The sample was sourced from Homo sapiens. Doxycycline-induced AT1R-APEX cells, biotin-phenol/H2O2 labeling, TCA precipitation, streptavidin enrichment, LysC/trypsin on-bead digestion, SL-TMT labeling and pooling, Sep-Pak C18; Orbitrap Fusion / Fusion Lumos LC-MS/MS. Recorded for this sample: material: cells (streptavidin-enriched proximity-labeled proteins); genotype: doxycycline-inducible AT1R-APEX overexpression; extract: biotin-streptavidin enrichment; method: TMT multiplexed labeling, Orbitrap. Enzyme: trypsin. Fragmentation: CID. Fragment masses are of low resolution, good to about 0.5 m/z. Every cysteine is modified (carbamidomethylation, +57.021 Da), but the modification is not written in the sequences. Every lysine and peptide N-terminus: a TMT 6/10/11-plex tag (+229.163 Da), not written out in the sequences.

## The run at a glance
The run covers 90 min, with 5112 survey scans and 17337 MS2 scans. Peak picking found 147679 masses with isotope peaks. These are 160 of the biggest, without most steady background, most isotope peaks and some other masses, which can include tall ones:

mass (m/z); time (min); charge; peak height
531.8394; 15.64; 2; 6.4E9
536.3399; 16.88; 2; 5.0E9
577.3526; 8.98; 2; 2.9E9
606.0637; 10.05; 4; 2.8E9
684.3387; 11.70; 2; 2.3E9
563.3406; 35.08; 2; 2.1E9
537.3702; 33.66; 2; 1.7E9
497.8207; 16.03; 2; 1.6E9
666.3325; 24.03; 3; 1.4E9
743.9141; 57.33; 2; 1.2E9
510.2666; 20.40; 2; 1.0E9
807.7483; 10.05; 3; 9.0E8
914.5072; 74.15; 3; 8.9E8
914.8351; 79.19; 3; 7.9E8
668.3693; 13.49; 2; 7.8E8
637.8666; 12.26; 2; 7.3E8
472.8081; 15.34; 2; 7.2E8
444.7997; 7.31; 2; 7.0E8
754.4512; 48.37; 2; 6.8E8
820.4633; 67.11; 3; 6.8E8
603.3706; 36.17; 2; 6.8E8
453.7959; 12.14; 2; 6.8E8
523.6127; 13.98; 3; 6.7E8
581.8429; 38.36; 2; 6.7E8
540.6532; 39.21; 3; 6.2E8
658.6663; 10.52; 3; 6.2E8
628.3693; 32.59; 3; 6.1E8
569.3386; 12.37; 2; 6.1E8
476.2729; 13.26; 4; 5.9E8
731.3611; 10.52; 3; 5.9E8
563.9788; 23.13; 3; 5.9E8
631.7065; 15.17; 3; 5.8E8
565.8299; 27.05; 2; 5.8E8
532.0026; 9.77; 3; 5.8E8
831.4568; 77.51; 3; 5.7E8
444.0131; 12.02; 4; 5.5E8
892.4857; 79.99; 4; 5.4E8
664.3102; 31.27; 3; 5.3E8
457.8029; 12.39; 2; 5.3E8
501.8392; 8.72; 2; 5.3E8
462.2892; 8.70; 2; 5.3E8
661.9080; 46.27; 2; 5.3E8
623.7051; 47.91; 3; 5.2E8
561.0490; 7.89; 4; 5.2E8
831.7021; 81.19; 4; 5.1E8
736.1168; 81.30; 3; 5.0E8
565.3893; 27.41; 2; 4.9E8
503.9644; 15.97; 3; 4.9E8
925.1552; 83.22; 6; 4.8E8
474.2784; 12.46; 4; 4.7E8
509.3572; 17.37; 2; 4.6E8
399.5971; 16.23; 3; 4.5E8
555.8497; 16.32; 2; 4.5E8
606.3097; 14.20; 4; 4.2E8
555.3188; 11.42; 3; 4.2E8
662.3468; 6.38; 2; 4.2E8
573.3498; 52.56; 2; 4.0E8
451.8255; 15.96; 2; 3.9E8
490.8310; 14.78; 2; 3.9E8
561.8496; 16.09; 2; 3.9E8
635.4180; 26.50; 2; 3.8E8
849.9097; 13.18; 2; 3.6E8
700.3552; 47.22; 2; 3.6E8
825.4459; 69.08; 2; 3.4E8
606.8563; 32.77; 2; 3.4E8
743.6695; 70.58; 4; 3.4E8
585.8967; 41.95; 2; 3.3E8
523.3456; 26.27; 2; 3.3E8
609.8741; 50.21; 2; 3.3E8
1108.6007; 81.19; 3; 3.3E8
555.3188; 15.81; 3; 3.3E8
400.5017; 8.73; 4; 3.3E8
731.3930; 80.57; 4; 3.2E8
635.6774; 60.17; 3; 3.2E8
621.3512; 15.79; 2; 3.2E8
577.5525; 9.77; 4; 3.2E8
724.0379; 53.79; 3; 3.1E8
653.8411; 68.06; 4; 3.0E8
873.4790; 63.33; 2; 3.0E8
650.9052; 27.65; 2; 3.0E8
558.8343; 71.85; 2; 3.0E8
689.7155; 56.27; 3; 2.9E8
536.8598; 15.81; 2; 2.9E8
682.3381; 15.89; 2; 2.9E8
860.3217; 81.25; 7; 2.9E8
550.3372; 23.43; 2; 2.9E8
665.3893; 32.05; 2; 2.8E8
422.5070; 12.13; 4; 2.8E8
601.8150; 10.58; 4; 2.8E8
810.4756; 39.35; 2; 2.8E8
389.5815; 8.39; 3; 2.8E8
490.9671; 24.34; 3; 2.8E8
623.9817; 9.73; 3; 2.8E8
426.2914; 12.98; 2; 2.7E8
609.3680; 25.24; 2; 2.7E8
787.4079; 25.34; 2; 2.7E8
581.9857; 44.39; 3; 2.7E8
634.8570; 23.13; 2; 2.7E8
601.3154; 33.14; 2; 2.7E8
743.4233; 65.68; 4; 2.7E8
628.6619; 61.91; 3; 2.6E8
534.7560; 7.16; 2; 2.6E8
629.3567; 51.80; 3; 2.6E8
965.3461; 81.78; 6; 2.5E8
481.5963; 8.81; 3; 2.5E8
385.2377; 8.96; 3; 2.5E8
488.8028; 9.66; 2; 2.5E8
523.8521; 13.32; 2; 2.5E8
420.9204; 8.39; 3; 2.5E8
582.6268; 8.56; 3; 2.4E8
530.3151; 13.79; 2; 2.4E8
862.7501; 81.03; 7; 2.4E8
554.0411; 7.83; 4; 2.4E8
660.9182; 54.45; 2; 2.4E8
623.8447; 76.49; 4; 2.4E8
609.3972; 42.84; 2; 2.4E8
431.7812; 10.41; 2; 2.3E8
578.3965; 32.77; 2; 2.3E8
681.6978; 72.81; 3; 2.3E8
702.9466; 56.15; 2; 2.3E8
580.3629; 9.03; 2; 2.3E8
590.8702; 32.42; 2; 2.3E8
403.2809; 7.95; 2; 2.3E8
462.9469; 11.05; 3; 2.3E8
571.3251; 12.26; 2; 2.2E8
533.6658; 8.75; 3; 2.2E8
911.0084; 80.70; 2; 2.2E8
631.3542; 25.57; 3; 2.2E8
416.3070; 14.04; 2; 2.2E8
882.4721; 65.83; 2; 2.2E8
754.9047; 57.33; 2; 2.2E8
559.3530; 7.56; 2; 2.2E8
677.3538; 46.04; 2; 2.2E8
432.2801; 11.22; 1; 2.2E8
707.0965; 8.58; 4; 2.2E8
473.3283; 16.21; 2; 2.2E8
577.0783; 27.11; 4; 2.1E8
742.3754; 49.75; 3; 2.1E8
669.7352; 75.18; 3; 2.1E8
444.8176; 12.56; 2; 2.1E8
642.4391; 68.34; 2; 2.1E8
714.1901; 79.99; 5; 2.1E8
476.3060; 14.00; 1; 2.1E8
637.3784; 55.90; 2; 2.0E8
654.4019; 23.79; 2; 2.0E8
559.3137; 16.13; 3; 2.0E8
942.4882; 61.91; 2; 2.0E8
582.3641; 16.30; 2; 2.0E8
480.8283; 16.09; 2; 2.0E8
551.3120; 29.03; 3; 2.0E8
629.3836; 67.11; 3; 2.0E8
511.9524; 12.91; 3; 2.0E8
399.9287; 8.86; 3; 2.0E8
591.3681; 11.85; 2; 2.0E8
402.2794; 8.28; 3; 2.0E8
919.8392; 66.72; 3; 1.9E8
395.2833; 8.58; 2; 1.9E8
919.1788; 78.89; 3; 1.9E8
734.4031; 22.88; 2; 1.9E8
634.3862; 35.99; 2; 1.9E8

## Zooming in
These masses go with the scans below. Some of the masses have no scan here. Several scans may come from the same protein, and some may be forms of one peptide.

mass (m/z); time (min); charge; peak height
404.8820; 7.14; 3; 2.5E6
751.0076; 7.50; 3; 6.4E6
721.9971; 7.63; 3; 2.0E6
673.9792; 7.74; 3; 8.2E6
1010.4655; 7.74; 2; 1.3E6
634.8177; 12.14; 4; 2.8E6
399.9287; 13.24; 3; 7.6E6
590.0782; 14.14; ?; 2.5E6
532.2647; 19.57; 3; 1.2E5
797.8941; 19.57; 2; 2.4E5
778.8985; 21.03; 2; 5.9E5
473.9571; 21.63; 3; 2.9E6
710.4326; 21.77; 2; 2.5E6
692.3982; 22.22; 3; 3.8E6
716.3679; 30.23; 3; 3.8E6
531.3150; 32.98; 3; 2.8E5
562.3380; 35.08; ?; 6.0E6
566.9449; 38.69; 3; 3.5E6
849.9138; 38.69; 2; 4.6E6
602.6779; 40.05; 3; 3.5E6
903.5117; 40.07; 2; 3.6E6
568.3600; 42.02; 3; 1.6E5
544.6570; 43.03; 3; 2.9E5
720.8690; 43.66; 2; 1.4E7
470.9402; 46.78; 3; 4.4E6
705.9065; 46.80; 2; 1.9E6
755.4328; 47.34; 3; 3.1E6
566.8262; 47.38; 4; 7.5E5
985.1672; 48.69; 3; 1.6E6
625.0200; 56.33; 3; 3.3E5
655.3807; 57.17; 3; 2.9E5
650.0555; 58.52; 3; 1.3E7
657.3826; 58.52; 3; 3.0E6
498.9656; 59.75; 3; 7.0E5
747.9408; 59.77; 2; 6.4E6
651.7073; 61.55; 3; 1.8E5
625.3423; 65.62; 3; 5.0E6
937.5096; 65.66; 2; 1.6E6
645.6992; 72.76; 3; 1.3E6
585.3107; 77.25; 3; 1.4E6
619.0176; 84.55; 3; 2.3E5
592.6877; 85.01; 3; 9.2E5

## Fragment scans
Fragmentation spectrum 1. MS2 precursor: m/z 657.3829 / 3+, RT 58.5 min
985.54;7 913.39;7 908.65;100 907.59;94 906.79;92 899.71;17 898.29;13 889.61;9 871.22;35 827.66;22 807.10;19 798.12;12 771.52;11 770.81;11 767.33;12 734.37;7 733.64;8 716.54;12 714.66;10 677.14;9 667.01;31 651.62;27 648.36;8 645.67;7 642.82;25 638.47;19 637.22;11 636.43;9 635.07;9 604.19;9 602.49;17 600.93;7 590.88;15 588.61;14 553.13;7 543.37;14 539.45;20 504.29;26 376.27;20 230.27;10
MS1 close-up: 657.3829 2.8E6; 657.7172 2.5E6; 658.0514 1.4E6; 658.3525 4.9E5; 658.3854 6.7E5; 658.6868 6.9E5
Interpreted peaks:
m/z 376.27: y(1)
m/z 539.45: y(2)
m/z 638.47: y(3)
m/z 600.93: y(8)++
m/z 714.66: y(10)++
m/z 827.66: y(12)++
m/z 543.37: b(3)
m/z 667.01: b(10)++
m/z 716.54: b(11)++
m/z 798.12: b(12)++
m/z 770.81: y(11)++ or b(5)
m/z 651.62: prec-H2O+++
Putative IDs:
1) SLIINTNPVEVYK, carrying a sodium ion in place of a proton (+21.982 Da) at an undetermined site: 0.90

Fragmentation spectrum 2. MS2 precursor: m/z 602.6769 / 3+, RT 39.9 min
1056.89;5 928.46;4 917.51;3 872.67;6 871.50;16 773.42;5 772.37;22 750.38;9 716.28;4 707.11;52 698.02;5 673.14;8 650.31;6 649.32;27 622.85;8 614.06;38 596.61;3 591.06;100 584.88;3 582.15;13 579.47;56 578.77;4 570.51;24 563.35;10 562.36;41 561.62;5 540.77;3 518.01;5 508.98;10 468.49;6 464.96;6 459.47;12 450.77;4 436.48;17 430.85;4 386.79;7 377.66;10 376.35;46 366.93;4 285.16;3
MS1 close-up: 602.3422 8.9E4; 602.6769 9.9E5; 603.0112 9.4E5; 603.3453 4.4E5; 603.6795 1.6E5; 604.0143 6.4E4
Interpreted peaks:
m/z 376.35: y(1)
m/z 562.36: y(2)
m/z 649.32: y(3)
m/z 750.38: y(4)
m/z 468.49: y(6)++
m/z 518.01: y(7)++
m/z 772.37: b(5)
m/z 871.50: b(6)
m/z 436.48: b(6)++
m/z 928.46: b(7)
m/z 464.96: b(7)++
m/z 579.47: b(9)++
m/z 622.85: b(10)++
m/z 917.51: y(6)-H2O
m/z 459.47: y(6)-H2O++
m/z 508.98: y(7)-H2O++
m/z 570.51: b(9)-H2O++
m/z 614.06: b(10)-H2O++
m/z 707.11: b(11)-H2O++
m/z 563.35: y(2) isotope
m/z 650.31: y(3) isotope
m/z 773.42: b(5) isotope
m/z 872.67: b(6) isotope
Putative IDs:
1) LDNTVVGQTSWK: 0.99

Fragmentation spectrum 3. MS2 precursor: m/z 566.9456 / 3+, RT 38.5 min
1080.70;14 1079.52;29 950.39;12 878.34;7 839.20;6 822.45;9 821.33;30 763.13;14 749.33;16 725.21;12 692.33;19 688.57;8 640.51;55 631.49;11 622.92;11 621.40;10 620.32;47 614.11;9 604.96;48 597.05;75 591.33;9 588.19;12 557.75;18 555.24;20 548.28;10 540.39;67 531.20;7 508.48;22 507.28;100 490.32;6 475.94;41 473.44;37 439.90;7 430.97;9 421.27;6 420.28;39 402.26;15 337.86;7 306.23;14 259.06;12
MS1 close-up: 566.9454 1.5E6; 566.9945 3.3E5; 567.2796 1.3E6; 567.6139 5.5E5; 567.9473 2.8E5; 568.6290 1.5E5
Interpreted peaks:
m/z 306.23: y(2)
m/z 420.28: y(3)
m/z 507.28: y(4)
m/z 620.32: y(5)
m/z 749.33: y(6)
m/z 878.34: y(7)
m/z 439.90: y(7)++
m/z 555.24: y(9)++
m/z 591.33: b(3)
m/z 692.33: b(4)
m/z 821.33: b(5)
m/z 950.39: b(6)
m/z 475.94: b(6)++
m/z 1079.52: b(7)
m/z 540.39: b(7)++
m/z 597.05: b(8)++
m/z 640.51: b(9)++
m/z 763.13: b(11)++
m/z 402.26: y(3)-H2O
m/z 490.32: y(4)-NH3
m/z 531.20: b(7)-H2O++
m/z 631.49: b(9)-H2O++
m/z 688.57: b(10)-H2O++
m/z 421.27: y(3) isotope
m/z 508.48: y(4) isotope
m/z 621.40: y(5) isotope
m/z 822.45: b(5) isotope
m/z 1080.70: b(7) isotope
Putative IDs:
1) VDFTEEEISNMR: 0.99

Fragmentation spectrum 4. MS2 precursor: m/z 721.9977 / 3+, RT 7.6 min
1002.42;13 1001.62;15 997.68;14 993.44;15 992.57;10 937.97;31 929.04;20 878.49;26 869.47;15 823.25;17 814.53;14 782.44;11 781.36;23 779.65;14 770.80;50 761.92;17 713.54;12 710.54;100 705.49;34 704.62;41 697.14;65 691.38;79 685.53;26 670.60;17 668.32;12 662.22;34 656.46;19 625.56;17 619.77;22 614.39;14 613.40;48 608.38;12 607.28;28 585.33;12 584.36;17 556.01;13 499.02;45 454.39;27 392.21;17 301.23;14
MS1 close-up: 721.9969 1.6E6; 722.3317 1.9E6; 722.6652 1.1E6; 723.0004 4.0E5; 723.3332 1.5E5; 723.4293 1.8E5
Interpreted peaks:
m/z 392.21: y(4)
m/z 607.28: y(6)
m/z 301.23: b(1)
m/z 613.40: b(4)
m/z 710.54: b(5)
m/z 781.36: b(6)
m/z 556.01: b(10)++
m/z 584.36: b(11)++
m/z 670.60: b(13)++
m/z 779.65: b(15)++
m/z 823.25: b(16)++
m/z 1001.62: b(19)++
m/z 992.57: b(19)-H2O++
m/z 608.38: y(6) isotope
m/z 614.39: b(4) isotope
m/z 782.44: b(6) isotope
Putative IDs:
1) APNTPASGANGDGSMSQTQSG: 0.90

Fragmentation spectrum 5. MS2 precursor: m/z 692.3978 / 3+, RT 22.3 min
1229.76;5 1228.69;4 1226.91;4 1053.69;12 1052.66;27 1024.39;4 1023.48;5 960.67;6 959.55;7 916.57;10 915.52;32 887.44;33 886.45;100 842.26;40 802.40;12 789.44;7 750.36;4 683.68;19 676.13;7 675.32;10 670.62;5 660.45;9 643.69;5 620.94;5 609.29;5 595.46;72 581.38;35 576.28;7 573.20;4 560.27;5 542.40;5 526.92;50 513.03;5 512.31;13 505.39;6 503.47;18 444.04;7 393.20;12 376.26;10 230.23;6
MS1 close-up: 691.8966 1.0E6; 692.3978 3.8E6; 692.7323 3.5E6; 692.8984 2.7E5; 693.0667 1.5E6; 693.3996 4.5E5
Interpreted peaks:
m/z 376.26: y(1)
m/z 505.39: y(2)
m/z 576.28: y(3)
m/z 675.32: y(4)
m/z 789.44: y(5)
m/z 886.45: y(6)
m/z 1023.48: y(7)
m/z 512.31: y(7)++
m/z 842.26: y(14)++
m/z 393.20: b(1)
m/z 802.40: b(6)
m/z 915.52: b(7)
m/z 1052.66: b(8)
m/z 526.92: b(8)++
m/z 595.46: b(9)++
m/z 643.69: b(10)++
m/z 750.36: b(12)++
m/z 503.47: y(7)-H2O++
m/z 887.44: y(6) isotope
m/z 916.57: b(7) isotope
m/z 1024.39: y(7) isotope
m/z 1053.69: b(8) isotope
Putative IDs:
1) YPGAIAIHHPNVAEK: 0.99

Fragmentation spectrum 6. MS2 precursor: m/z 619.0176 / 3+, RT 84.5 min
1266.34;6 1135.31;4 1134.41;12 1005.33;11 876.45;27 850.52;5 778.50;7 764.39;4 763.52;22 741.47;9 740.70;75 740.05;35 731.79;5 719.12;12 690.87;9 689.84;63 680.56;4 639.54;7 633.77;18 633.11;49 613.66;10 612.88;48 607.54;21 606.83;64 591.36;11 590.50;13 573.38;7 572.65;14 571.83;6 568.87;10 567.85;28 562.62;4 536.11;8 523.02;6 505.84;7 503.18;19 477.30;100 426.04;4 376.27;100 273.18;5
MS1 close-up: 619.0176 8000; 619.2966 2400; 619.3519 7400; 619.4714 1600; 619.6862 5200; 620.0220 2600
Interpreted peaks:
m/z 376.27: y(1)
m/z 477.30: y(2)
m/z 590.50: y(3)
m/z 850.52: y(5)
m/z 426.04: y(5)++
m/z 763.52: b(4)
m/z 876.45: b(5)
m/z 1005.33: b(6)
m/z 503.18: b(6)++
m/z 1134.41: b(7)
m/z 567.85: b(7)++
m/z 633.11: b(8)++
m/z 689.84: b(9)++
m/z 740.70: b(10)++
m/z 573.38: y(3)-NH3
m/z 273.18: a(1)
m/z 612.88: prec-H2O+++
m/z 764.39: b(4) isotope
m/z 1135.31: b(7) isotope
Putative IDs:
1) AYWLLEEMLTK: 0.99

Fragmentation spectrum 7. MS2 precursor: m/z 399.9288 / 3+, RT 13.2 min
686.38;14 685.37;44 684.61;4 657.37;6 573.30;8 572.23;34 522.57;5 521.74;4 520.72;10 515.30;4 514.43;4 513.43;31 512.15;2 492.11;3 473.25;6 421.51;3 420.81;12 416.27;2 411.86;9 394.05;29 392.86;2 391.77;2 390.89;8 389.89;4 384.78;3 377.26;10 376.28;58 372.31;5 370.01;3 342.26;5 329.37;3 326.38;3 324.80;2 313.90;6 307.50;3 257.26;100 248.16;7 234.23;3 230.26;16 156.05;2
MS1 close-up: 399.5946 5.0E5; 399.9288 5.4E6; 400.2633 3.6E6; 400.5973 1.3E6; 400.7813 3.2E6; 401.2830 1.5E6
Interpreted peaks:
m/z 376.28: y(1)
m/z 513.43: y(2)
m/z 257.26: y(2)++
m/z 342.26: y(4)++
m/z 416.27: b(2)
m/z 572.23: b(4)
m/z 685.37: b(5)
m/z 411.86: b(6)++
m/z 394.05: prec-H2O+++
m/z 377.26: y(1) isotope
m/z 514.43: y(2) isotope
m/z 573.30: b(4) isotope
m/z 686.38: b(5) isotope
Putative IDs:
1) VSVGIHK: 0.99

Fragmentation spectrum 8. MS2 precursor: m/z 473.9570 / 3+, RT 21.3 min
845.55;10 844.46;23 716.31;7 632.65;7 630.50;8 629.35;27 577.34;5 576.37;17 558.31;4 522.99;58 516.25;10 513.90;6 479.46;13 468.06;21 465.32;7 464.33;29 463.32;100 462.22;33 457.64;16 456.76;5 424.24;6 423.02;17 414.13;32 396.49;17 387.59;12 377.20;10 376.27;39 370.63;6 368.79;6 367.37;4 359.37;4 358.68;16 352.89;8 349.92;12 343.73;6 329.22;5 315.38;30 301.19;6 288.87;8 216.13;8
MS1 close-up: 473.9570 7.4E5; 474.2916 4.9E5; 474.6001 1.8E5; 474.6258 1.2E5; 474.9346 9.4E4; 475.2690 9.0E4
Interpreted peaks:
m/z 376.27: y(1)
m/z 463.32: y(2)
m/z 576.37: y(3)
m/z 288.87: y(3)++
m/z 352.89: y(4)++
m/z 396.49: y(5)++
m/z 301.19: b(1)
m/z 516.25: b(3)
m/z 629.35: b(4)
m/z 315.38: b(4)++
m/z 716.31: b(5)
m/z 358.68: b(5)++
m/z 844.46: b(6)
m/z 423.02: b(6)++
m/z 479.46: b(7)++
m/z 522.99: b(8)++
m/z 558.31: y(3)-H2O
m/z 343.73: y(4)-H2O++
m/z 349.92: b(5)-H2O++
m/z 513.90: b(8)-H2O++
m/z 468.06: prec-H2O+++
m/z 377.20: y(1) isotope
m/z 464.33: y(2) isotope
m/z 577.34: y(3) isotope
m/z 630.50: b(4) isotope
m/z 845.55: b(6) isotope
Putative IDs:
1) ANTLSQLSK: 0.99

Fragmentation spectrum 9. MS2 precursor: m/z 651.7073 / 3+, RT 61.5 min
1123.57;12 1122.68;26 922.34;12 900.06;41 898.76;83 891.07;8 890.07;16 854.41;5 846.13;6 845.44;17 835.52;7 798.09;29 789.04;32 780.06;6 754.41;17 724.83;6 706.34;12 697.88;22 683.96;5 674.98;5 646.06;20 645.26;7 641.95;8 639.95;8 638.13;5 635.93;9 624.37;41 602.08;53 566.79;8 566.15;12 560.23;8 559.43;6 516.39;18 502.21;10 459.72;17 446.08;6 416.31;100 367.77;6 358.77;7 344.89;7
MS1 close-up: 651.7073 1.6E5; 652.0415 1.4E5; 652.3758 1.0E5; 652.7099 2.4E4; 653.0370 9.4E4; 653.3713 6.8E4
Interpreted peaks:
m/z 446.08: y(4)
m/z 706.34: y(6)
m/z 835.52: y(7)
m/z 922.34: y(8)
m/z 1122.68: y(10)
m/z 683.96: y(12)++
m/z 358.77: b(2)++
m/z 416.31: b(3)++
m/z 459.72: b(4)++
m/z 516.39: b(5)++
m/z 560.23: b(6)++
m/z 624.37: b(7)++
m/z 697.88: b(8)++
m/z 754.41: b(9)++
m/z 798.09: b(10)++
m/z 854.41: b(11)++
m/z 890.07: b(12)++
m/z 674.98: y(12)-H2O++
m/z 789.04: b(10)-H2O++
m/z 845.44: b(11)-H2O++
m/z 646.06: prec-H2O+++
m/z 1123.57: y(10) isotope
Putative IDs:
1) KEDSISEFLSLAR: 0.99

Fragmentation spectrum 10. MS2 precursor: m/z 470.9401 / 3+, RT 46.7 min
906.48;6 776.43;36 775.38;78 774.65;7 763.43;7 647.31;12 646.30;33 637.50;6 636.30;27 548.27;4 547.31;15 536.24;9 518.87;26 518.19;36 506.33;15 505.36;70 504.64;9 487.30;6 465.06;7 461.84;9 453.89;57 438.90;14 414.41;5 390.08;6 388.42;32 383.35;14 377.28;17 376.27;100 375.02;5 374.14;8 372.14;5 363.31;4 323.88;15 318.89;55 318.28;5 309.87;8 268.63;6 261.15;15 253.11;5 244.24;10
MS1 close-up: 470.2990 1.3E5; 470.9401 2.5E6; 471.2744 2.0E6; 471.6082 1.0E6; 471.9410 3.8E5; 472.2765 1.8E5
Interpreted peaks:
m/z 376.27: y(1)
m/z 505.36: y(2)
m/z 253.11: y(2)++
m/z 636.30: y(3)
m/z 318.89: y(3)++
m/z 383.35: y(4)++
m/z 547.31: b(3)
m/z 646.30: b(4)
m/z 323.88: b(4)++
m/z 775.38: b(5)
m/z 388.42: b(5)++
m/z 906.48: b(6)
m/z 453.89: b(6)++
m/z 487.30: y(2)-H2O
m/z 374.14: y(4)-H2O++
m/z 518.19: b(7)++ or y(7)++
m/z 465.06: prec-H2O+++
m/z 506.33: y(2) isotope
m/z 548.27: b(3) isotope
m/z 637.50: y(3) isotope
m/z 647.31: b(4) isotope
m/z 776.43: b(5) isotope
Putative IDs:
1) FLGVEMEK: 0.99

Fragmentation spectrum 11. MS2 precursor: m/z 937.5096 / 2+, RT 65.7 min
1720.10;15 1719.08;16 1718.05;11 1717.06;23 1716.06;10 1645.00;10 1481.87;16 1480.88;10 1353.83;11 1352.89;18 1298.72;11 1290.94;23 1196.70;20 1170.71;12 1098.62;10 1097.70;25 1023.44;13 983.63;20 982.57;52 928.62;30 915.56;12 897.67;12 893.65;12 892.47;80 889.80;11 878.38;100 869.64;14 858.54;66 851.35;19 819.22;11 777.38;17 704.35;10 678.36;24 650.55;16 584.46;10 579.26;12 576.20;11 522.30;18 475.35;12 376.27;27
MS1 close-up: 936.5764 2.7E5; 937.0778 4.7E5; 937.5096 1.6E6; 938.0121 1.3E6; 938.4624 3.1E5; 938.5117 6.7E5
Interpreted peaks:
m/z 376.27: y(1)
m/z 475.35: y(2)
m/z 704.35: y(4)
m/z 982.57: y(6)
m/z 1097.70: y(7)
m/z 1196.70: y(8)
m/z 1352.89: y(10)
m/z 1481.87: y(11)
m/z 522.30: b(2)
m/z 579.26: b(3)
m/z 678.36: b(4)
m/z 777.38: b(5)
m/z 892.47: b(6)
m/z 1023.44: b(7)
m/z 1170.71: b(8)
m/z 1298.72: b(9)
m/z 928.62: prec-H2O++
m/z 893.65: b(6) isotope
m/z 983.63: y(6) isotope
m/z 1098.62: y(7) isotope
m/z 1353.83: y(10) isotope
Putative IDs:
1) YEGVVDMFQTVK: 0.99

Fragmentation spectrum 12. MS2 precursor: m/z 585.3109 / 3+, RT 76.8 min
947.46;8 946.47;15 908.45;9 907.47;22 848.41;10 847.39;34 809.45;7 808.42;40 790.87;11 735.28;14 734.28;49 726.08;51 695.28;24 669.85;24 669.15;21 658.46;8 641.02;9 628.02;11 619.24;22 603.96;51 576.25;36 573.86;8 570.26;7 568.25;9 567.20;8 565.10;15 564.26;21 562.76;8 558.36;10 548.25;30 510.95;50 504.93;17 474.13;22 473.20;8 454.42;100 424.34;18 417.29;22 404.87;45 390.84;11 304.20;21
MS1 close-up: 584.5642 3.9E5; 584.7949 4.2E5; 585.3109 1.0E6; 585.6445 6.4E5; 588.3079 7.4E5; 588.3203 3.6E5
Interpreted peaks:
m/z 304.20: y(2)
m/z 417.29: y(3)
m/z 619.24: y(5)
m/z 734.28: y(6)
m/z 847.39: y(7)
m/z 424.34: y(7)++
m/z 946.47: y(8)
m/z 474.13: y(8)++
m/z 695.28: b(4)
m/z 808.42: b(5)
m/z 404.87: b(5)++
m/z 907.47: b(6)
m/z 454.42: b(6)++
m/z 510.95: b(7)++
m/z 568.25: b(8)++
m/z 726.08: b(11)++
m/z 790.87: b(12)++
m/z 548.25: y(4) or b(3)
m/z 603.96: y(10)++ or b(9)++
m/z 735.28: y(6) isotope
m/z 809.45: b(5) isotope
m/z 848.41: y(7) isotope
m/z 908.45: b(6) isotope
m/z 947.46: y(8) isotope
Putative IDs:
1) TGCFIVIDAMLER: 0.99

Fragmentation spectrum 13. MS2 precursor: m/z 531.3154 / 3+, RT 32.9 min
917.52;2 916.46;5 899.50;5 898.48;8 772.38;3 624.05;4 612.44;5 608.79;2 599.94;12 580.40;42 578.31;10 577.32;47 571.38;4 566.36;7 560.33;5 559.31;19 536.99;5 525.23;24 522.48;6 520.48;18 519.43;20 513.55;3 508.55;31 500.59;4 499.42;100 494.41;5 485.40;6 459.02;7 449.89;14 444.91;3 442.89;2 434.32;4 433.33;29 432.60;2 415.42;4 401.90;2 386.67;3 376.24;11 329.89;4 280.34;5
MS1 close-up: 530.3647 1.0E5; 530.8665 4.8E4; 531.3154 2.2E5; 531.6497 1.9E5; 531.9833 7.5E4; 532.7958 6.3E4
Interpreted peaks:
m/z 376.24: y(1)
m/z 433.33: y(2)
m/z 577.32: y(4)
m/z 612.44: b(4)
m/z 772.38: b(5)
m/z 916.46: b(7)
m/z 508.55: b(8)++
m/z 536.99: b(9)++
m/z 580.40: b(10)++
m/z 608.79: b(11)++
m/z 559.31: y(4)-H2O
m/z 898.48: b(7)-H2O
m/z 449.89: b(7)-H2O++
m/z 571.38: b(10)-H2O++
m/z 599.94: b(11)-H2O++
m/z 499.42: b(3) or b(8)-H2O++
m/z 525.23: prec-H2O+++
m/z 434.32: y(2) isotope
m/z 578.31: y(4) isotope
m/z 899.50: b(7)-H2O isotope
m/z 917.52: b(7) isotope
Putative IDs:
1) LVGICGSVGSGK: 0.99

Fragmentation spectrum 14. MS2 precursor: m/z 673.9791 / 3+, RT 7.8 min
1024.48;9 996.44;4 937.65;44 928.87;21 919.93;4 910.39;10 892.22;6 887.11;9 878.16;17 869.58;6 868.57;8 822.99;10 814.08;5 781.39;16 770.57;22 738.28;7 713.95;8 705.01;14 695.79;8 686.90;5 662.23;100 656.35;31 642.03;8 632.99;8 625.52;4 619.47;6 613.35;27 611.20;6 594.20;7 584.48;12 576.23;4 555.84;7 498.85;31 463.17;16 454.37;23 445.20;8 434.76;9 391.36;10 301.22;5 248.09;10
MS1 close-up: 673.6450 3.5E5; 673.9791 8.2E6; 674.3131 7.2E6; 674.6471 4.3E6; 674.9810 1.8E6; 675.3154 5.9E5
Compared with scan 4, this peptide measures about 144.06 Da lighter. The peaks in common include that scan's b(1), b(4), b(6), b(10)++, b(11)++ and b(16)++. Moved by the same mass: scan 4's y(4) to 248.09 (y(2) here), y(6) to 463.17 (y(4) here).
Interpreted peaks:
m/z 248.09: y(2)
m/z 463.17: y(4)
m/z 594.20: y(5)
m/z 738.28: y(7)
m/z 910.39: y(9)
m/z 1024.48: y(10)
m/z 301.22: b(1)
m/z 613.35: b(4)
m/z 781.39: b(6)
m/z 391.36: b(6)++
m/z 868.57: b(7)
m/z 434.76: b(7)++
m/z 996.44: b(9)
m/z 498.85: b(9)++
m/z 555.84: b(10)++
m/z 584.48: b(11)++
m/z 642.03: b(12)++
m/z 713.95: b(14)++
m/z 822.99: b(16)++
m/z 887.11: b(17)++
m/z 937.65: b(18)++
m/z 445.20: y(4)-H2O
m/z 576.23: y(5)-H2O
m/z 611.20: y(13)-H2O++
m/z 632.99: b(12)-H2O++
m/z 705.01: b(14)-H2O++
m/z 770.57: b(15)-H2O++
m/z 814.08: b(16)-H2O++
m/z 878.16: b(17)-H2O++
Putative IDs:
1) APNTPASGANGDGSMSQTQ: 0.99

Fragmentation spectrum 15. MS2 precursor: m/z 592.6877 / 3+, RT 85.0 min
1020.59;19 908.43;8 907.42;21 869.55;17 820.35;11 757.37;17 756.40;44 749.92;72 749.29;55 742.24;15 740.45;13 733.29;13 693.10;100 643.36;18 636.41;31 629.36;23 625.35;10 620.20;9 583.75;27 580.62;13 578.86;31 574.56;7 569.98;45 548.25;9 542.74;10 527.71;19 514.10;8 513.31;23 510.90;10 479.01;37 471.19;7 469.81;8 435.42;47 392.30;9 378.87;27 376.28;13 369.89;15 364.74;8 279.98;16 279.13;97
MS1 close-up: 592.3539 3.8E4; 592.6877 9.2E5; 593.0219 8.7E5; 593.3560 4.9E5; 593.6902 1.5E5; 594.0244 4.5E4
Interpreted peaks:
m/z 279.13: y(2)
m/z 392.30: y(3)
m/z 620.20: y(5)
m/z 733.29: y(6)
m/z 820.35: y(7)
m/z 907.42: y(8)
m/z 1020.59: y(9)
m/z 643.36: b(4)
m/z 756.40: b(5)
m/z 378.87: b(5)++
m/z 869.55: b(6)
m/z 435.42: b(6)++
m/z 479.01: b(7)++
m/z 578.86: b(9)++
m/z 636.41: b(10)++
m/z 693.10: b(11)++
m/z 749.92: b(12)++
m/z 625.35: b(4)-H2O
m/z 469.81: b(7)-H2O++
m/z 513.31: b(8)-H2O++
m/z 569.98: b(9)-H2O++
m/z 740.45: b(12)-H2O++
m/z 757.37: b(5) isotope
m/z 908.43: y(8) isotope
Putative IDs:
1) VLNSIISSLDLLPY: 0.90

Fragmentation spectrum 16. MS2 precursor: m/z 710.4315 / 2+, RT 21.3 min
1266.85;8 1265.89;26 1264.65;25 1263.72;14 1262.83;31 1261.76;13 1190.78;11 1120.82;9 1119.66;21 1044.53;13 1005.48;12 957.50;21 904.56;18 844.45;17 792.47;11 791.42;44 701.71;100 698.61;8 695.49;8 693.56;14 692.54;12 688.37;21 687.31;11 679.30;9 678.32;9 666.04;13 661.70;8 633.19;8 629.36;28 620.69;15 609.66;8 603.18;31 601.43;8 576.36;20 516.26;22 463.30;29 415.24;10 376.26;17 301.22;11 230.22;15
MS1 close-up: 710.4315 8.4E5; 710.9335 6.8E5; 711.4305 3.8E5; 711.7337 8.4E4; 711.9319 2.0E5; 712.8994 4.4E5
The same neutral mass as scan 8, in a different charge state and at about the same time. Shared peaks include scan 8's b(1), b(3), b(4), b(6), y(1), y(2) and y(3).
Interpreted peaks:
m/z 376.26: y(1)
m/z 463.30: y(2)
m/z 576.36: y(3)
m/z 791.42: y(5)
m/z 904.56: y(6)
m/z 1005.48: y(7)
m/z 1119.66: y(8)
m/z 301.22: b(1)
m/z 415.24: b(2)
m/z 516.26: b(3)
m/z 629.36: b(4)
m/z 844.45: b(6)
m/z 957.50: b(7)
m/z 1044.53: b(8)
m/z 698.61: b(5)-H2O
m/z 688.37: a(5)
m/z 701.71: prec-H2O++
m/z 792.47: y(5) isotope
m/z 1120.82: y(8) isotope
Putative IDs:
1) ANTLSQLSK: 0.99

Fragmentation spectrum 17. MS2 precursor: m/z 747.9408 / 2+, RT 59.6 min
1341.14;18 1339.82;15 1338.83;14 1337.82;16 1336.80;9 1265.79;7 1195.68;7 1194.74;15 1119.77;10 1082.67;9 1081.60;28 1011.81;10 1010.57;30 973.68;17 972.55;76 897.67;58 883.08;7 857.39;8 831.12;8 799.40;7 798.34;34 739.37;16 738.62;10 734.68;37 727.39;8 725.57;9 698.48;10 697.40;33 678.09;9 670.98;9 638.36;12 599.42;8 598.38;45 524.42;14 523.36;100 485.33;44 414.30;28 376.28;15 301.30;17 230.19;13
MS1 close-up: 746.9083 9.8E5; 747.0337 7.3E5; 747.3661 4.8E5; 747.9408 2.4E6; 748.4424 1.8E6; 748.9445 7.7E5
Interpreted peaks:
m/z 376.28: y(1)
m/z 523.36: y(2)
m/z 638.36: y(3)
m/z 798.34: y(4)
m/z 897.67: y(5)
m/z 1010.57: y(6)
m/z 1081.60: y(7)
m/z 1194.74: y(8)
m/z 301.30: b(1)
m/z 414.30: b(2)
m/z 485.33: b(3)
m/z 598.38: b(4)
m/z 697.40: b(5)
m/z 857.39: b(6)
m/z 972.55: b(7)
m/z 524.42: y(2) isotope
m/z 599.42: b(4) isotope
m/z 698.48: b(5) isotope
m/z 799.40: y(4) isotope
m/z 973.68: b(7) isotope
m/z 1082.67: y(7) isotope
m/z 1195.68: y(8) isotope
Putative IDs:
1) ALAIVCDFK: 0.99

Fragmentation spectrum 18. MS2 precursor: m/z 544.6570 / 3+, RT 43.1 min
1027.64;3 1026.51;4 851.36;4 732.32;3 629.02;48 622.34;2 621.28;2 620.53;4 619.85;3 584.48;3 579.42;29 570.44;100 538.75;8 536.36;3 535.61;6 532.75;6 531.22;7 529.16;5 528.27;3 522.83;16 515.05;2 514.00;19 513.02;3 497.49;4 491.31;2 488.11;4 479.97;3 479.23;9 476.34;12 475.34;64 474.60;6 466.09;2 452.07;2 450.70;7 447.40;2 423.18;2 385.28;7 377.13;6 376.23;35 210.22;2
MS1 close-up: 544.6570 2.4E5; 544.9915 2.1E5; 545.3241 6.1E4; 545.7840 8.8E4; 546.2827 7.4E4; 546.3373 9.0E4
Interpreted peaks:
m/z 376.23: y(1)
m/z 475.34: y(2)
m/z 732.32: y(5)
m/z 385.28: b(5)++
m/z 450.70: b(6)++
m/z 479.23: b(7)++
m/z 522.83: b(8)++
m/z 579.42: b(9)++
m/z 629.02: b(10)++
m/z 1026.51: b(8)-H2O
m/z 514.00: b(8)-H2O++
m/z 619.85: b(10)-H2O++
m/z 570.44: y(3)-H2O or b(9)-H2O++
m/z 377.13: y(1) isotope
m/z 476.34: y(2) isotope
m/z 1027.64: b(8)-H2O isotope
Putative IDs:
1) SPQQVMGSLVK: 0.90

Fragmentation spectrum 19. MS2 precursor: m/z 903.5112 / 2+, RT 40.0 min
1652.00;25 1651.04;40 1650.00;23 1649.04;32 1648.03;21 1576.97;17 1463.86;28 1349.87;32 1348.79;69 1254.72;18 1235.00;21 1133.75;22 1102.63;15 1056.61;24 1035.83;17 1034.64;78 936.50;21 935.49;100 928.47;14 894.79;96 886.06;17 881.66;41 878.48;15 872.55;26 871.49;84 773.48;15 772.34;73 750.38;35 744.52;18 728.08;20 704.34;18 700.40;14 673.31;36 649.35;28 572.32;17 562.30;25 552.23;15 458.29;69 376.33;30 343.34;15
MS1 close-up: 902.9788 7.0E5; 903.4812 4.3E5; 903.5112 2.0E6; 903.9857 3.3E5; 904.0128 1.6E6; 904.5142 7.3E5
The same neutral mass as scan 2, at another charge and at about the same time. Recurring here: scan 2's b(5), b(6), b(7), y(1), y(2), y(3) and y(4).
Interpreted peaks:
m/z 376.33: y(1)
m/z 562.30: y(2)
m/z 649.35: y(3)
m/z 750.38: y(4)
m/z 878.48: y(5)
m/z 935.49: y(6)
m/z 1034.64: y(7)
m/z 1133.75: y(8)
m/z 1235.00: y(9)
m/z 1348.79: y(10)
m/z 1463.86: y(11)
m/z 343.34: b(1)
m/z 458.29: b(2)
m/z 572.32: b(3)
m/z 673.31: b(4)
m/z 772.34: b(5)
m/z 871.49: b(6)
m/z 928.47: b(7)
m/z 1056.61: b(8)
m/z 744.52: a(5)
m/z 894.79: prec-H2O++
m/z 773.48: b(5) isotope
m/z 872.55: b(6) isotope
m/z 936.50: y(6) isotope
m/z 1035.83: y(7) isotope
m/z 1349.87: y(10) isotope
Putative IDs:
1) LDNTVVGQTSWK: 0.99

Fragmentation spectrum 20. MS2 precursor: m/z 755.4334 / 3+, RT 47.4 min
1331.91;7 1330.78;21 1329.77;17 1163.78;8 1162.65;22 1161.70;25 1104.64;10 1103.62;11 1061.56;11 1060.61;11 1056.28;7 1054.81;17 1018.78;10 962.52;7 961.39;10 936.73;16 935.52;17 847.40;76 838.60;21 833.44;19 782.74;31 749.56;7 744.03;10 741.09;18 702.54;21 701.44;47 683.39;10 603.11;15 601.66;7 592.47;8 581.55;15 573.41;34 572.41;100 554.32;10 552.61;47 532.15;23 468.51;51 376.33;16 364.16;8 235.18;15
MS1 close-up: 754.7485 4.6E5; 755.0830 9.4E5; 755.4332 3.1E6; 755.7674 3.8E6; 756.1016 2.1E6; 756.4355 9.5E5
Interpreted peaks:
m/z 376.33: y(1)
m/z 572.41: y(3)
m/z 838.60: y(5)
m/z 935.52: y(6)
m/z 468.51: y(6)++
m/z 1103.62: y(8)
m/z 552.61: y(8)++
m/z 603.11: y(9)++
m/z 554.32: b(3)
m/z 1060.61: b(7)
m/z 1161.70: b(8)
m/z 581.55: b(8)++
m/z 1329.77: b(10)
m/z 847.40: b(13)++
m/z 683.39: b(4)-H2O or y(4)-H2O
m/z 701.44: y(4) or b(4)
m/z 782.74: y(12)++ or b(12)++
m/z 749.56: prec-H2O+++
m/z 573.41: y(3) isotope
m/z 1162.65: b(8) isotope
Putative IDs:
1) PVQFPYVTPAPHEPVK: 0.99

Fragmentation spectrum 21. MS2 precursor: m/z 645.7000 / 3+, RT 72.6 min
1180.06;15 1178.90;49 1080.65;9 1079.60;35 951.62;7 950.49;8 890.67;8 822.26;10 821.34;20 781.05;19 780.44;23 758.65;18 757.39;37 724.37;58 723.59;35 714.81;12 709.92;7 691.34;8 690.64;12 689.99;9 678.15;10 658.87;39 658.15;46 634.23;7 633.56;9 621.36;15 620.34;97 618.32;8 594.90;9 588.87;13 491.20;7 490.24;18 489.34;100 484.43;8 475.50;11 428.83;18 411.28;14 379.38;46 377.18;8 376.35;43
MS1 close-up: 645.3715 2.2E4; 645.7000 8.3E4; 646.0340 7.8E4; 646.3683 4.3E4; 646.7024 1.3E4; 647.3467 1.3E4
Interpreted peaks:
m/z 376.35: y(1)
m/z 489.34: y(2)
m/z 620.34: y(3)
m/z 757.39: y(4)
m/z 379.38: y(4)++
m/z 428.83: y(5)++
m/z 690.64: b(4)
m/z 821.34: b(5)
m/z 411.28: b(5)++
m/z 950.49: b(6)
m/z 1079.60: b(7)
m/z 658.15: b(9)++
m/z 723.59: b(10)++
m/z 780.44: b(11)++
m/z 484.43: y(6)-H2O++
m/z 714.81: b(10)-H2O++
m/z 377.18: y(1) isotope
m/z 490.24: y(2) isotope
m/z 621.36: y(3) isotope
m/z 822.26: b(5) isotope
m/z 1080.65: b(7) isotope
Putative IDs:
1) SLFLMEEVHMIK: 0.99

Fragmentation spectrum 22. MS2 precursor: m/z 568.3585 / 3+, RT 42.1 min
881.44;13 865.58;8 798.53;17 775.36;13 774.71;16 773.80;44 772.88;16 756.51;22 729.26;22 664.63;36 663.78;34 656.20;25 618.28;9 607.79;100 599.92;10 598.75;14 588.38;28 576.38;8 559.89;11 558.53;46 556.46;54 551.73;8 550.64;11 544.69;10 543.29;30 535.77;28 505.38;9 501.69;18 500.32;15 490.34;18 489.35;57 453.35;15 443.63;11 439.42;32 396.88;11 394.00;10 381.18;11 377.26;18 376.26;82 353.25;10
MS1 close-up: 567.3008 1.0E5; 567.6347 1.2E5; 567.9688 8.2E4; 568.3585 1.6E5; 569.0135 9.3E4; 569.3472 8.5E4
Interpreted peaks:
m/z 376.26: y(1)
m/z 489.35: y(2)
m/z 588.38: y(3)
m/z 798.53: y(5)
m/z 656.20: y(9)++
m/z 396.88: b(4)++
m/z 453.35: b(5)++
m/z 501.69: b(6)++
m/z 558.53: b(7)++
m/z 607.79: b(8)++
m/z 664.63: b(9)++
m/z 775.36: b(4)-NH3
m/z 377.26: y(1) isotope
m/z 490.34: y(2) isotope
Putative IDs:
1) YRENLPLVLK: 0.99

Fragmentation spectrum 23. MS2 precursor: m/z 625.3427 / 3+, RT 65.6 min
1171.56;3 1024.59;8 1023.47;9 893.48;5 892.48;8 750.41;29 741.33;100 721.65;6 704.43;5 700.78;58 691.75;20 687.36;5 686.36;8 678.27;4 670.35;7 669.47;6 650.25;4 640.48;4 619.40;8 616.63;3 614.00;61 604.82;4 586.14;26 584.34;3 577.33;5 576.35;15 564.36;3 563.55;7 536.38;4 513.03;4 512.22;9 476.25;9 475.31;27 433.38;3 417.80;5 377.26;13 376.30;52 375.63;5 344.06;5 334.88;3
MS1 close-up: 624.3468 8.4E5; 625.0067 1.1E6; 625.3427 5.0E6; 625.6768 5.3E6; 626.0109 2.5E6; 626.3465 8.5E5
The same neutral mass as scan 11, at another charge and at about the same time. The peaks in common include scan 11's b(4), b(6), b(7), y(1), y(2) and y(4).
Interpreted peaks:
m/z 376.30: y(1)
m/z 475.31: y(2)
m/z 576.35: y(3)
m/z 704.43: y(4)
m/z 741.33: y(11)++
m/z 678.27: b(4)
m/z 892.48: b(6)
m/z 1023.47: b(7)
m/z 512.22: b(7)++
m/z 586.14: b(8)++
m/z 700.78: b(10)++
m/z 686.36: y(4)-H2O
m/z 691.75: b(10)-H2O++ or b(10)-NH3++
m/z 619.40: prec-H2O+++
m/z 377.26: y(1) isotope
m/z 476.25: y(2) isotope
m/z 577.33: y(3) isotope
m/z 893.48: b(6) isotope
Putative IDs:
1) YEGVVDMFQTVK: 0.99

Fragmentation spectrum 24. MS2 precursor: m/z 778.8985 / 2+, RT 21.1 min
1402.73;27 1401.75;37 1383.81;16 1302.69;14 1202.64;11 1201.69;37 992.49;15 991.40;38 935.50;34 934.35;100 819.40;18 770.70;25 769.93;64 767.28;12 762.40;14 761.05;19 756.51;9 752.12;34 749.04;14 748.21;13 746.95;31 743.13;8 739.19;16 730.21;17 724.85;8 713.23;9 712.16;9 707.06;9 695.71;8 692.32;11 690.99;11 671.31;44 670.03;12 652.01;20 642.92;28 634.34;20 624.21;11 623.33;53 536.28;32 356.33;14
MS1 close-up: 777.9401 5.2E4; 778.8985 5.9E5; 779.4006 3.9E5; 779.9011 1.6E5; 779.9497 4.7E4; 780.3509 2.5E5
Interpreted peaks:
m/z 356.33: y(3)
m/z 623.33: y(6)
m/z 634.34: b(3)
m/z 819.40: b(5)
m/z 934.35: b(6)
m/z 991.40: b(7)
m/z 1201.69: b(9)
m/z 1302.69: b(10)
m/z 1401.75: b(11)
m/z 769.93: prec-H2O++
m/z 624.21: y(6) isotope
m/z 935.50: b(6) isotope
m/z 992.49: b(7) isotope
m/z 1202.64: b(9) isotope
m/z 1402.73: b(11) isotope
Putative IDs:
1) EQFGQDGPITVH: 0.99

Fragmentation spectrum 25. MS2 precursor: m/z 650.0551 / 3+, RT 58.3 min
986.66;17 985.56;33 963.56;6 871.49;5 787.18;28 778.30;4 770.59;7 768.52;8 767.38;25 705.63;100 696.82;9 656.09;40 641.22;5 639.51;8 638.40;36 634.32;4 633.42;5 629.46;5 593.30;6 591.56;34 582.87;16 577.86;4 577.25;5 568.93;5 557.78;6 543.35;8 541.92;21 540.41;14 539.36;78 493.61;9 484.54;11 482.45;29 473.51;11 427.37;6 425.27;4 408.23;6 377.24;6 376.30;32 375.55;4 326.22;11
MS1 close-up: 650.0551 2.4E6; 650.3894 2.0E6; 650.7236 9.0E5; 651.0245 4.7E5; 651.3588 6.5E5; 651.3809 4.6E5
Compared with scan 1, the neutral mass is about 21.98 Da lighter. Recurring here: scan 1's b(3), y(1), y(2) and y(3). Shifted by that mass, divided by the ion's charge: scan 1's b(10)++ to 656.09, b(11)++ to 705.63, b(12)++ to 787.18.
Interpreted peaks:
m/z 376.30: y(1)
m/z 539.36: y(2)
m/z 638.40: y(3)
m/z 767.38: y(4)
m/z 963.56: y(6)
m/z 482.45: y(6)++
m/z 543.35: b(3)
m/z 770.59: b(5)
m/z 871.49: b(6)
m/z 985.56: b(7)
m/z 493.61: b(7)++
m/z 541.92: b(8)++
m/z 591.56: b(9)++
m/z 656.09: b(10)++
m/z 705.63: b(11)++
m/z 787.18: b(12)++
m/z 473.51: y(6)-H2O++
m/z 427.37: b(6)-H2O++
m/z 484.54: b(7)-H2O++
m/z 377.24: y(1) isotope
m/z 540.41: y(2) isotope
m/z 639.51: y(3) isotope
m/z 768.52: y(4) isotope
m/z 986.66: b(7) isotope
Putative IDs:
1) SLIINTNPVEVYK: 0.99

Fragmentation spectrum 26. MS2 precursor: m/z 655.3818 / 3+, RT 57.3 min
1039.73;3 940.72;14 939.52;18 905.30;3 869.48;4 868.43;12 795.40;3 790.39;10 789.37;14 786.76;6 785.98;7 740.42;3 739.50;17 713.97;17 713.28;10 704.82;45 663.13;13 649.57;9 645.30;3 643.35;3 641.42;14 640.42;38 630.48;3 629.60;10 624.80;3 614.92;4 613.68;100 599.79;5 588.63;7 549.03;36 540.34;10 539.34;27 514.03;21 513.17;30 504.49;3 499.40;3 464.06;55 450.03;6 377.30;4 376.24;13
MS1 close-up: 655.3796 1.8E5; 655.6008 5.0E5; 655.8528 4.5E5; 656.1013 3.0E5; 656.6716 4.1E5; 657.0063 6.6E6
Interpreted peaks:
m/z 376.24: y(1)
m/z 539.34: y(2)
m/z 640.42: y(3)
m/z 739.50: y(4)
m/z 868.43: y(5)
m/z 939.52: y(6)
m/z 789.37: b(5)
m/z 464.06: b(6)++
m/z 513.17: b(7)++
m/z 549.03: b(8)++
m/z 613.68: b(9)++
m/z 663.13: b(10)++
m/z 713.28: b(11)++
m/z 504.49: b(7)-H2O++
m/z 785.98: b(12)-H2O++
m/z 649.57: prec-H2O+++
m/z 377.30: y(1) isotope
m/z 540.34: y(2) isotope
m/z 641.42: y(3) isotope
m/z 740.42: y(4) isotope
m/z 869.48: y(5) isotope
Putative IDs:
1) ELFGIHVAEVTYK: 0.99

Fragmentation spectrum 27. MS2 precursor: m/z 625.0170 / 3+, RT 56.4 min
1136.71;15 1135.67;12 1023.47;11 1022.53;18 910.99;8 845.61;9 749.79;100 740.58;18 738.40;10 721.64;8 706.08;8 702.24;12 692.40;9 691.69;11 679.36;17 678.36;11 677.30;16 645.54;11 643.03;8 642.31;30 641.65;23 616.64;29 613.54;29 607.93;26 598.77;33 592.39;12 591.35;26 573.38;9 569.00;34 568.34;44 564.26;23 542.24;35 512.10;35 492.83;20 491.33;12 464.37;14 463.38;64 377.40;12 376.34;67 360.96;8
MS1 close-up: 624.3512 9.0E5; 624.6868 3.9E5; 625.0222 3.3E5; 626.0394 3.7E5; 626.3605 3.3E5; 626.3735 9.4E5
Interpreted peaks:
m/z 376.34: y(1)
m/z 463.38: y(2)
m/z 591.35: y(3)
m/z 738.40: y(4)
m/z 1022.53: b(6)
m/z 512.10: b(6)++
m/z 1135.67: b(7)
m/z 568.34: b(7)++
m/z 706.08: b(9)++
m/z 749.79: b(10)++
m/z 573.38: y(3)-H2O
m/z 740.58: b(10)-H2O++
m/z 377.40: y(1) isotope
m/z 464.37: y(2) isotope
m/z 592.39: y(3) isotope
m/z 1023.47: b(6) isotope
Putative IDs:
1) QVLCYELFQSK: 0.98

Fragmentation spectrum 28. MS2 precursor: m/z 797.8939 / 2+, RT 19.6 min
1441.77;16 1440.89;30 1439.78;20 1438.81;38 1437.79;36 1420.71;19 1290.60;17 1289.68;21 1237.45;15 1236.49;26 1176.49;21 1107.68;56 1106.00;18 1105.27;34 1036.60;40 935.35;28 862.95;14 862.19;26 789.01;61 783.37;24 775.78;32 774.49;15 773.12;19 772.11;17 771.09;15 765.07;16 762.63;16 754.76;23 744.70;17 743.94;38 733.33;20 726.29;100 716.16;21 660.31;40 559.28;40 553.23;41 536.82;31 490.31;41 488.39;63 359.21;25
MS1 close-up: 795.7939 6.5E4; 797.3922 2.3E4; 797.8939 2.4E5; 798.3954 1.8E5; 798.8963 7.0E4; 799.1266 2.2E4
Interpreted peaks:
m/z 490.31: y(4)
m/z 733.33: y(6)
m/z 935.35: y(8)
m/z 1036.60: y(9)
m/z 1107.68: y(10)
m/z 1236.49: y(11)
m/z 359.21: b(1)
m/z 488.39: b(2)
m/z 559.28: b(3)
m/z 660.31: b(4)
m/z 862.19: b(6)
m/z 1105.27: b(8)
m/z 1176.49: b(9)
m/z 1289.68: b(10)
m/z 1420.71: b(11)
m/z 789.01: prec-H2O++
m/z 1237.45: y(11) isotope
m/z 1290.60: b(10) isotope
Putative IDs:
1) EEATMANEALMR: 0.99

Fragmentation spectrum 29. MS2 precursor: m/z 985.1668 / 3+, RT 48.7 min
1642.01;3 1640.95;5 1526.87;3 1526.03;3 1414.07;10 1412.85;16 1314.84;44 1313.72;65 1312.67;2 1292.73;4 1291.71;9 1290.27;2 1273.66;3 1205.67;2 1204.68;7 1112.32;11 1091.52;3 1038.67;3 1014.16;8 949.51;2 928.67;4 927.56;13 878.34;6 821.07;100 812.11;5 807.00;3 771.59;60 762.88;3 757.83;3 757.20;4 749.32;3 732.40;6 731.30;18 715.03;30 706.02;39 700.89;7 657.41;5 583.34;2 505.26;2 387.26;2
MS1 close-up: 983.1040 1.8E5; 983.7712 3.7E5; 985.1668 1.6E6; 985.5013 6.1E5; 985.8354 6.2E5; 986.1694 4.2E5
Interpreted peaks:
m/z 927.56: y(6)
m/z 1313.72: y(9)
m/z 657.41: y(9)++
m/z 1412.85: y(10)
m/z 1526.03: y(11)
m/z 749.32: b(5)
m/z 878.34: b(6)
m/z 1091.52: b(8)
m/z 1204.68: b(9)
m/z 1291.71: b(10)
m/z 715.03: b(11)++
m/z 771.59: b(12)++
m/z 1640.95: b(13)
m/z 821.07: b(13)++
m/z 1014.16: b(16)++
m/z 1112.32: b(18)++
m/z 1273.66: b(10)-H2O
m/z 706.02: b(11)-H2O++
m/z 812.11: b(13)-H2O++
m/z 731.30: y(4) or b(5)-H2O
m/z 928.67: y(6) isotope
m/z 1205.67: b(9) isotope
m/z 1292.73: b(10) isotope
m/z 1314.84: y(9) isotope
m/z 1526.87: y(11) isotope
m/z 1642.01: b(13) isotope
Putative IDs:
1) DTSSEEVNLSHIVPCEPVPEEK: 0.99

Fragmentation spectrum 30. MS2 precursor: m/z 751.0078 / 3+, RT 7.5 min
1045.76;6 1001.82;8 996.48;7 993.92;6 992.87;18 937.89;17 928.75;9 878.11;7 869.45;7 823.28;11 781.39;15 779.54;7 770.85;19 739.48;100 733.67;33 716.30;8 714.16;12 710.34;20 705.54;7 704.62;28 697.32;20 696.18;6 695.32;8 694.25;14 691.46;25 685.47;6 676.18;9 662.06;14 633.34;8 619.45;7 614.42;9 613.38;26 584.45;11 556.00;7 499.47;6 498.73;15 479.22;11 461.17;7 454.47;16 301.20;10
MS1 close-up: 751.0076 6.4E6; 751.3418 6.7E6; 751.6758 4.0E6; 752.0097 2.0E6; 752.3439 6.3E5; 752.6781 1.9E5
Compared with scan 4, this peptide measures about 87.03 Da heavier. Shared peaks include that scan's b(1), b(4), b(5), b(6), b(11)++, b(15)++ and b(16)++. Moved by the same mass, divided by the ion's charge: scan 4's b(13)++ to 714.16 (b(14)++ here), y(4) to 479.22 (y(5) here), y(6) to 694.25 (y(7) here).
Interpreted peaks:
m/z 479.22: y(5)
m/z 694.25: y(7)
m/z 301.20: b(1)
m/z 613.38: b(4)
m/z 710.34: b(5)
m/z 781.39: b(6)
m/z 996.48: b(9)
m/z 498.73: b(9)++
m/z 584.45: b(11)++
m/z 714.16: b(14)++
m/z 779.54: b(15)++
m/z 823.28: b(16)++
m/z 937.89: b(18)++
m/z 461.17: y(5)-H2O
m/z 676.18: y(7)-H2O
m/z 878.11: b(17)-H2O++
m/z 614.42: b(4) isotope
m/z 695.32: y(7) isotope
Putative IDs:
1) APNTPASGANGDGSMSQTQSGS: 0.90

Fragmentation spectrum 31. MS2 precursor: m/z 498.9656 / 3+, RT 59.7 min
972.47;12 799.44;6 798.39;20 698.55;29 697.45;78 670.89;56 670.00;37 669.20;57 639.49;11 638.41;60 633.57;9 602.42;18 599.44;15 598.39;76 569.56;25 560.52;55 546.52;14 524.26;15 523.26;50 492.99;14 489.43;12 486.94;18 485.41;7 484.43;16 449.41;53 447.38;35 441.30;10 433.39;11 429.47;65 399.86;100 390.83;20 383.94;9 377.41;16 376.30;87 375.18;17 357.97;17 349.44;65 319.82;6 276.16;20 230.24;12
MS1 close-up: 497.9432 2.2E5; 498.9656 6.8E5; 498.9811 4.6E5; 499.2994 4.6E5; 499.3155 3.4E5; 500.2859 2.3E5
Same neutral mass as scan 17, at another charge and at about the same time. The peaks in common include that scan's b(4), b(5), b(7), y(1), y(2), y(3) and y(4).
Interpreted peaks:
m/z 376.30: y(1)
m/z 523.26: y(2)
m/z 638.41: y(3)
m/z 319.82: y(3)++
m/z 798.39: y(4)
m/z 399.86: y(4)++
m/z 449.41: y(5)++
m/z 598.39: b(4)
m/z 697.45: b(5)
m/z 349.44: b(5)++
m/z 429.47: b(6)++
m/z 972.47: b(7)
m/z 486.94: b(7)++
m/z 560.52: b(8)++
m/z 390.83: y(4)-H2O++
m/z 492.99: prec-H2O+++
m/z 377.41: y(1) isotope
m/z 524.26: y(2) isotope
m/z 599.44: b(4) isotope
m/z 639.49: y(3) isotope
m/z 698.55: b(5) isotope
m/z 799.44: y(4) isotope
Putative IDs:
1) ALAIVCDFK: 0.99

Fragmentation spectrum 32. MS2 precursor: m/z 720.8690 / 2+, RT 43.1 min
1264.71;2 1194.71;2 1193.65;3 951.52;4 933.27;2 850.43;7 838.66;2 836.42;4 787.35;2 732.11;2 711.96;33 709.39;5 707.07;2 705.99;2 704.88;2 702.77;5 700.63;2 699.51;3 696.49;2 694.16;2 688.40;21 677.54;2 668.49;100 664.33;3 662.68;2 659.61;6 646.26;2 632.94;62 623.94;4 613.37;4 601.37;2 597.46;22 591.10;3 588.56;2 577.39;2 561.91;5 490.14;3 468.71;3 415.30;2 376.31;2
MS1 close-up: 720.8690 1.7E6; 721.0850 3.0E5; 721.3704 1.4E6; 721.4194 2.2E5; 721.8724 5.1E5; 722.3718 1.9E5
Interpreted peaks:
m/z 490.14: y(7)
m/z 591.10: y(8)
m/z 577.39: b(3)
m/z 664.33: b(4)
m/z 850.43: b(5)
m/z 951.52: b(6)
m/z 1193.65: b(10)
m/z 597.46: b(10)++
m/z 415.30: y(6)-H2O
m/z 646.26: b(4)-H2O
m/z 711.96: prec-H2O++
m/z 1194.71: b(10) isotope
Putative IDs:
1) VFTSWTGGGAAAS: 0.98

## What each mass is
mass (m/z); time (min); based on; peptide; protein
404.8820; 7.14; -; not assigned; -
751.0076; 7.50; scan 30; APNTPASGANGDGSMSQTQSGS; Protease 1 (P15636) of Achromobacter lyticus, a contaminant
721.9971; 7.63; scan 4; APNTPASGANGDGSMSQTQSG; Protease 1 (P15636) of Achromobacter lyticus, a contaminant
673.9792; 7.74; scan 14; APNTPASGANGDGSMSQTQ; Protease 1 (P15636) of Achromobacter lyticus, a contaminant
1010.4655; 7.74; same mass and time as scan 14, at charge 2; APNTPASGANGDGSMSQTQ; Protease 1 (P15636) of Achromobacter lyticus, a contaminant
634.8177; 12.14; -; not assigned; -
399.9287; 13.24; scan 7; VSVGIHK; RRM1
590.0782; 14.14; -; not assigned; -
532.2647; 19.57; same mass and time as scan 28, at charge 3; EEATMANEALMR; NF2
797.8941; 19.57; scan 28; EEATMANEALMR; NF2
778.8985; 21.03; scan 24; EQFGQDGPITVH; PTPRF
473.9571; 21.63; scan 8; ANTLSQLSK; IQGAP2
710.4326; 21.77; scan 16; ANTLSQLSK; IQGAP2
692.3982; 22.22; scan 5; YPGAIAIHHPNVAEK; Protease 1 (P15636) of Achromobacter lyticus, a contaminant
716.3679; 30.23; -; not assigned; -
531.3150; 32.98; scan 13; LVGICGSVGSGK; ABCC5
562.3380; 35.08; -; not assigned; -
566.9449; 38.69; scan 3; VDFTEEEISNMR; IQGAP2
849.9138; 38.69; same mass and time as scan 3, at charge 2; VDFTEEEISNMR; IQGAP2
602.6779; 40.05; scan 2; LDNTVVGQTSWK; PKN2 (or a close relative)
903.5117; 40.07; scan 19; LDNTVVGQTSWK; PKN2 (or a close relative)
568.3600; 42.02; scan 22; YRENLPLVLK; ABCC5
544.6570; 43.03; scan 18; SPQQVMGSLVK; CIAO3 (or a close relative)
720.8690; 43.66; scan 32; VFTSWTGGGAAAS; Protease 1 (P15636) of Achromobacter lyticus, a contaminant
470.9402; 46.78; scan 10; FLGVEMEK; IQGAP2
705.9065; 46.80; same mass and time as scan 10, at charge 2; FLGVEMEK; IQGAP2
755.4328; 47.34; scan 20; PVQFPYVTPAPHEPVK; MGRN1
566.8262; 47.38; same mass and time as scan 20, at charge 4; PVQFPYVTPAPHEPVK; MGRN1
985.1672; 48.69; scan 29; DTSSEEVNLSHIVPCEPVPEEK; SPART
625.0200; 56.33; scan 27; QVLCYELFQSK; CDC42BPA
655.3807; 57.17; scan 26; ELFGIHVAEVTYK; CIAO3
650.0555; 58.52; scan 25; SLIINTNPVEVYK; IQGAP2
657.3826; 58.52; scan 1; SLIINTNPVEVYK with a sodium ion in place of a proton (+21.982 Da); the site is not settled; IQGAP2
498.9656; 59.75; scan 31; ALAIVCDFK; CDC42BPA
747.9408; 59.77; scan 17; ALAIVCDFK; CDC42BPA
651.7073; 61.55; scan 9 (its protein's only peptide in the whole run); KEDSISEFLSLAR; GPATCH1 (rests on one peptide)
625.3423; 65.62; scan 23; YEGVVDMFQTVK; PTPRF
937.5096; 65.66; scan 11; YEGVVDMFQTVK; PTPRF
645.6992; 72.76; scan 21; SLFLMEEVHMIK; ABCC5
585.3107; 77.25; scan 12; TGCFIVIDAMLER; PTPRF (or a close relative)
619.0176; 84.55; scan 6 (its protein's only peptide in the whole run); AYWLLEEMLTK; BAG4 (rests on one peptide)
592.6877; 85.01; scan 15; VLNSIISSLDLLPY; IQGAP2

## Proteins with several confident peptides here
- Scans 1, 3, 8, 10, 15, 16 and 25: 5 peptides of Ras GTPase-activating-like protein IQGAP2 (IQGAP2, Q13576). These scans cover residues 172-183, 997-1009, 1058-1071, 1267-1275 and 1525-1532 of its 1575 residues.
- Scans 4, 5, 14, 30 and 32: 5 peptides of Protease 1 (P15636, Achromobacter lyticus), a common contaminant. These scans cover residues 287-308, 346-360 and 435-447 of its 653 residues.
- Scans 11, 12, 23 and 24: 3 peptides of Receptor-type tyrosine-protein phosphatase F (PTPRF, P10586). These scans cover residues 1555-1567, 1827-1838 and 1861-1872 of its 1907 residues. 1 of the peptides could also come from a close relative.
- Scans 13, 21 and 22: 3 peptides of ATP-binding cassette sub-family C member 5 (ABCC5, O15440). These scans cover residues 469-480, 590-601 and 1202-1211 of its 1437 residues.
- Scans 17, 27 and 31: 2 peptides of Serine/threonine-protein kinase MRCK alpha (CDC42BPA, Q5VT25). These scans cover residues 1104-1112 and 1337-1347 of its 1732 residues.
- Scans 18 and 26: 2 peptides of Cytosolic iron-sulfur assembly component 3 (CIAO3, Q9H6Q4). These scans cover residues 214-224 and 330-342 of its 476 residues. 1 of the peptides could also come from a close relative.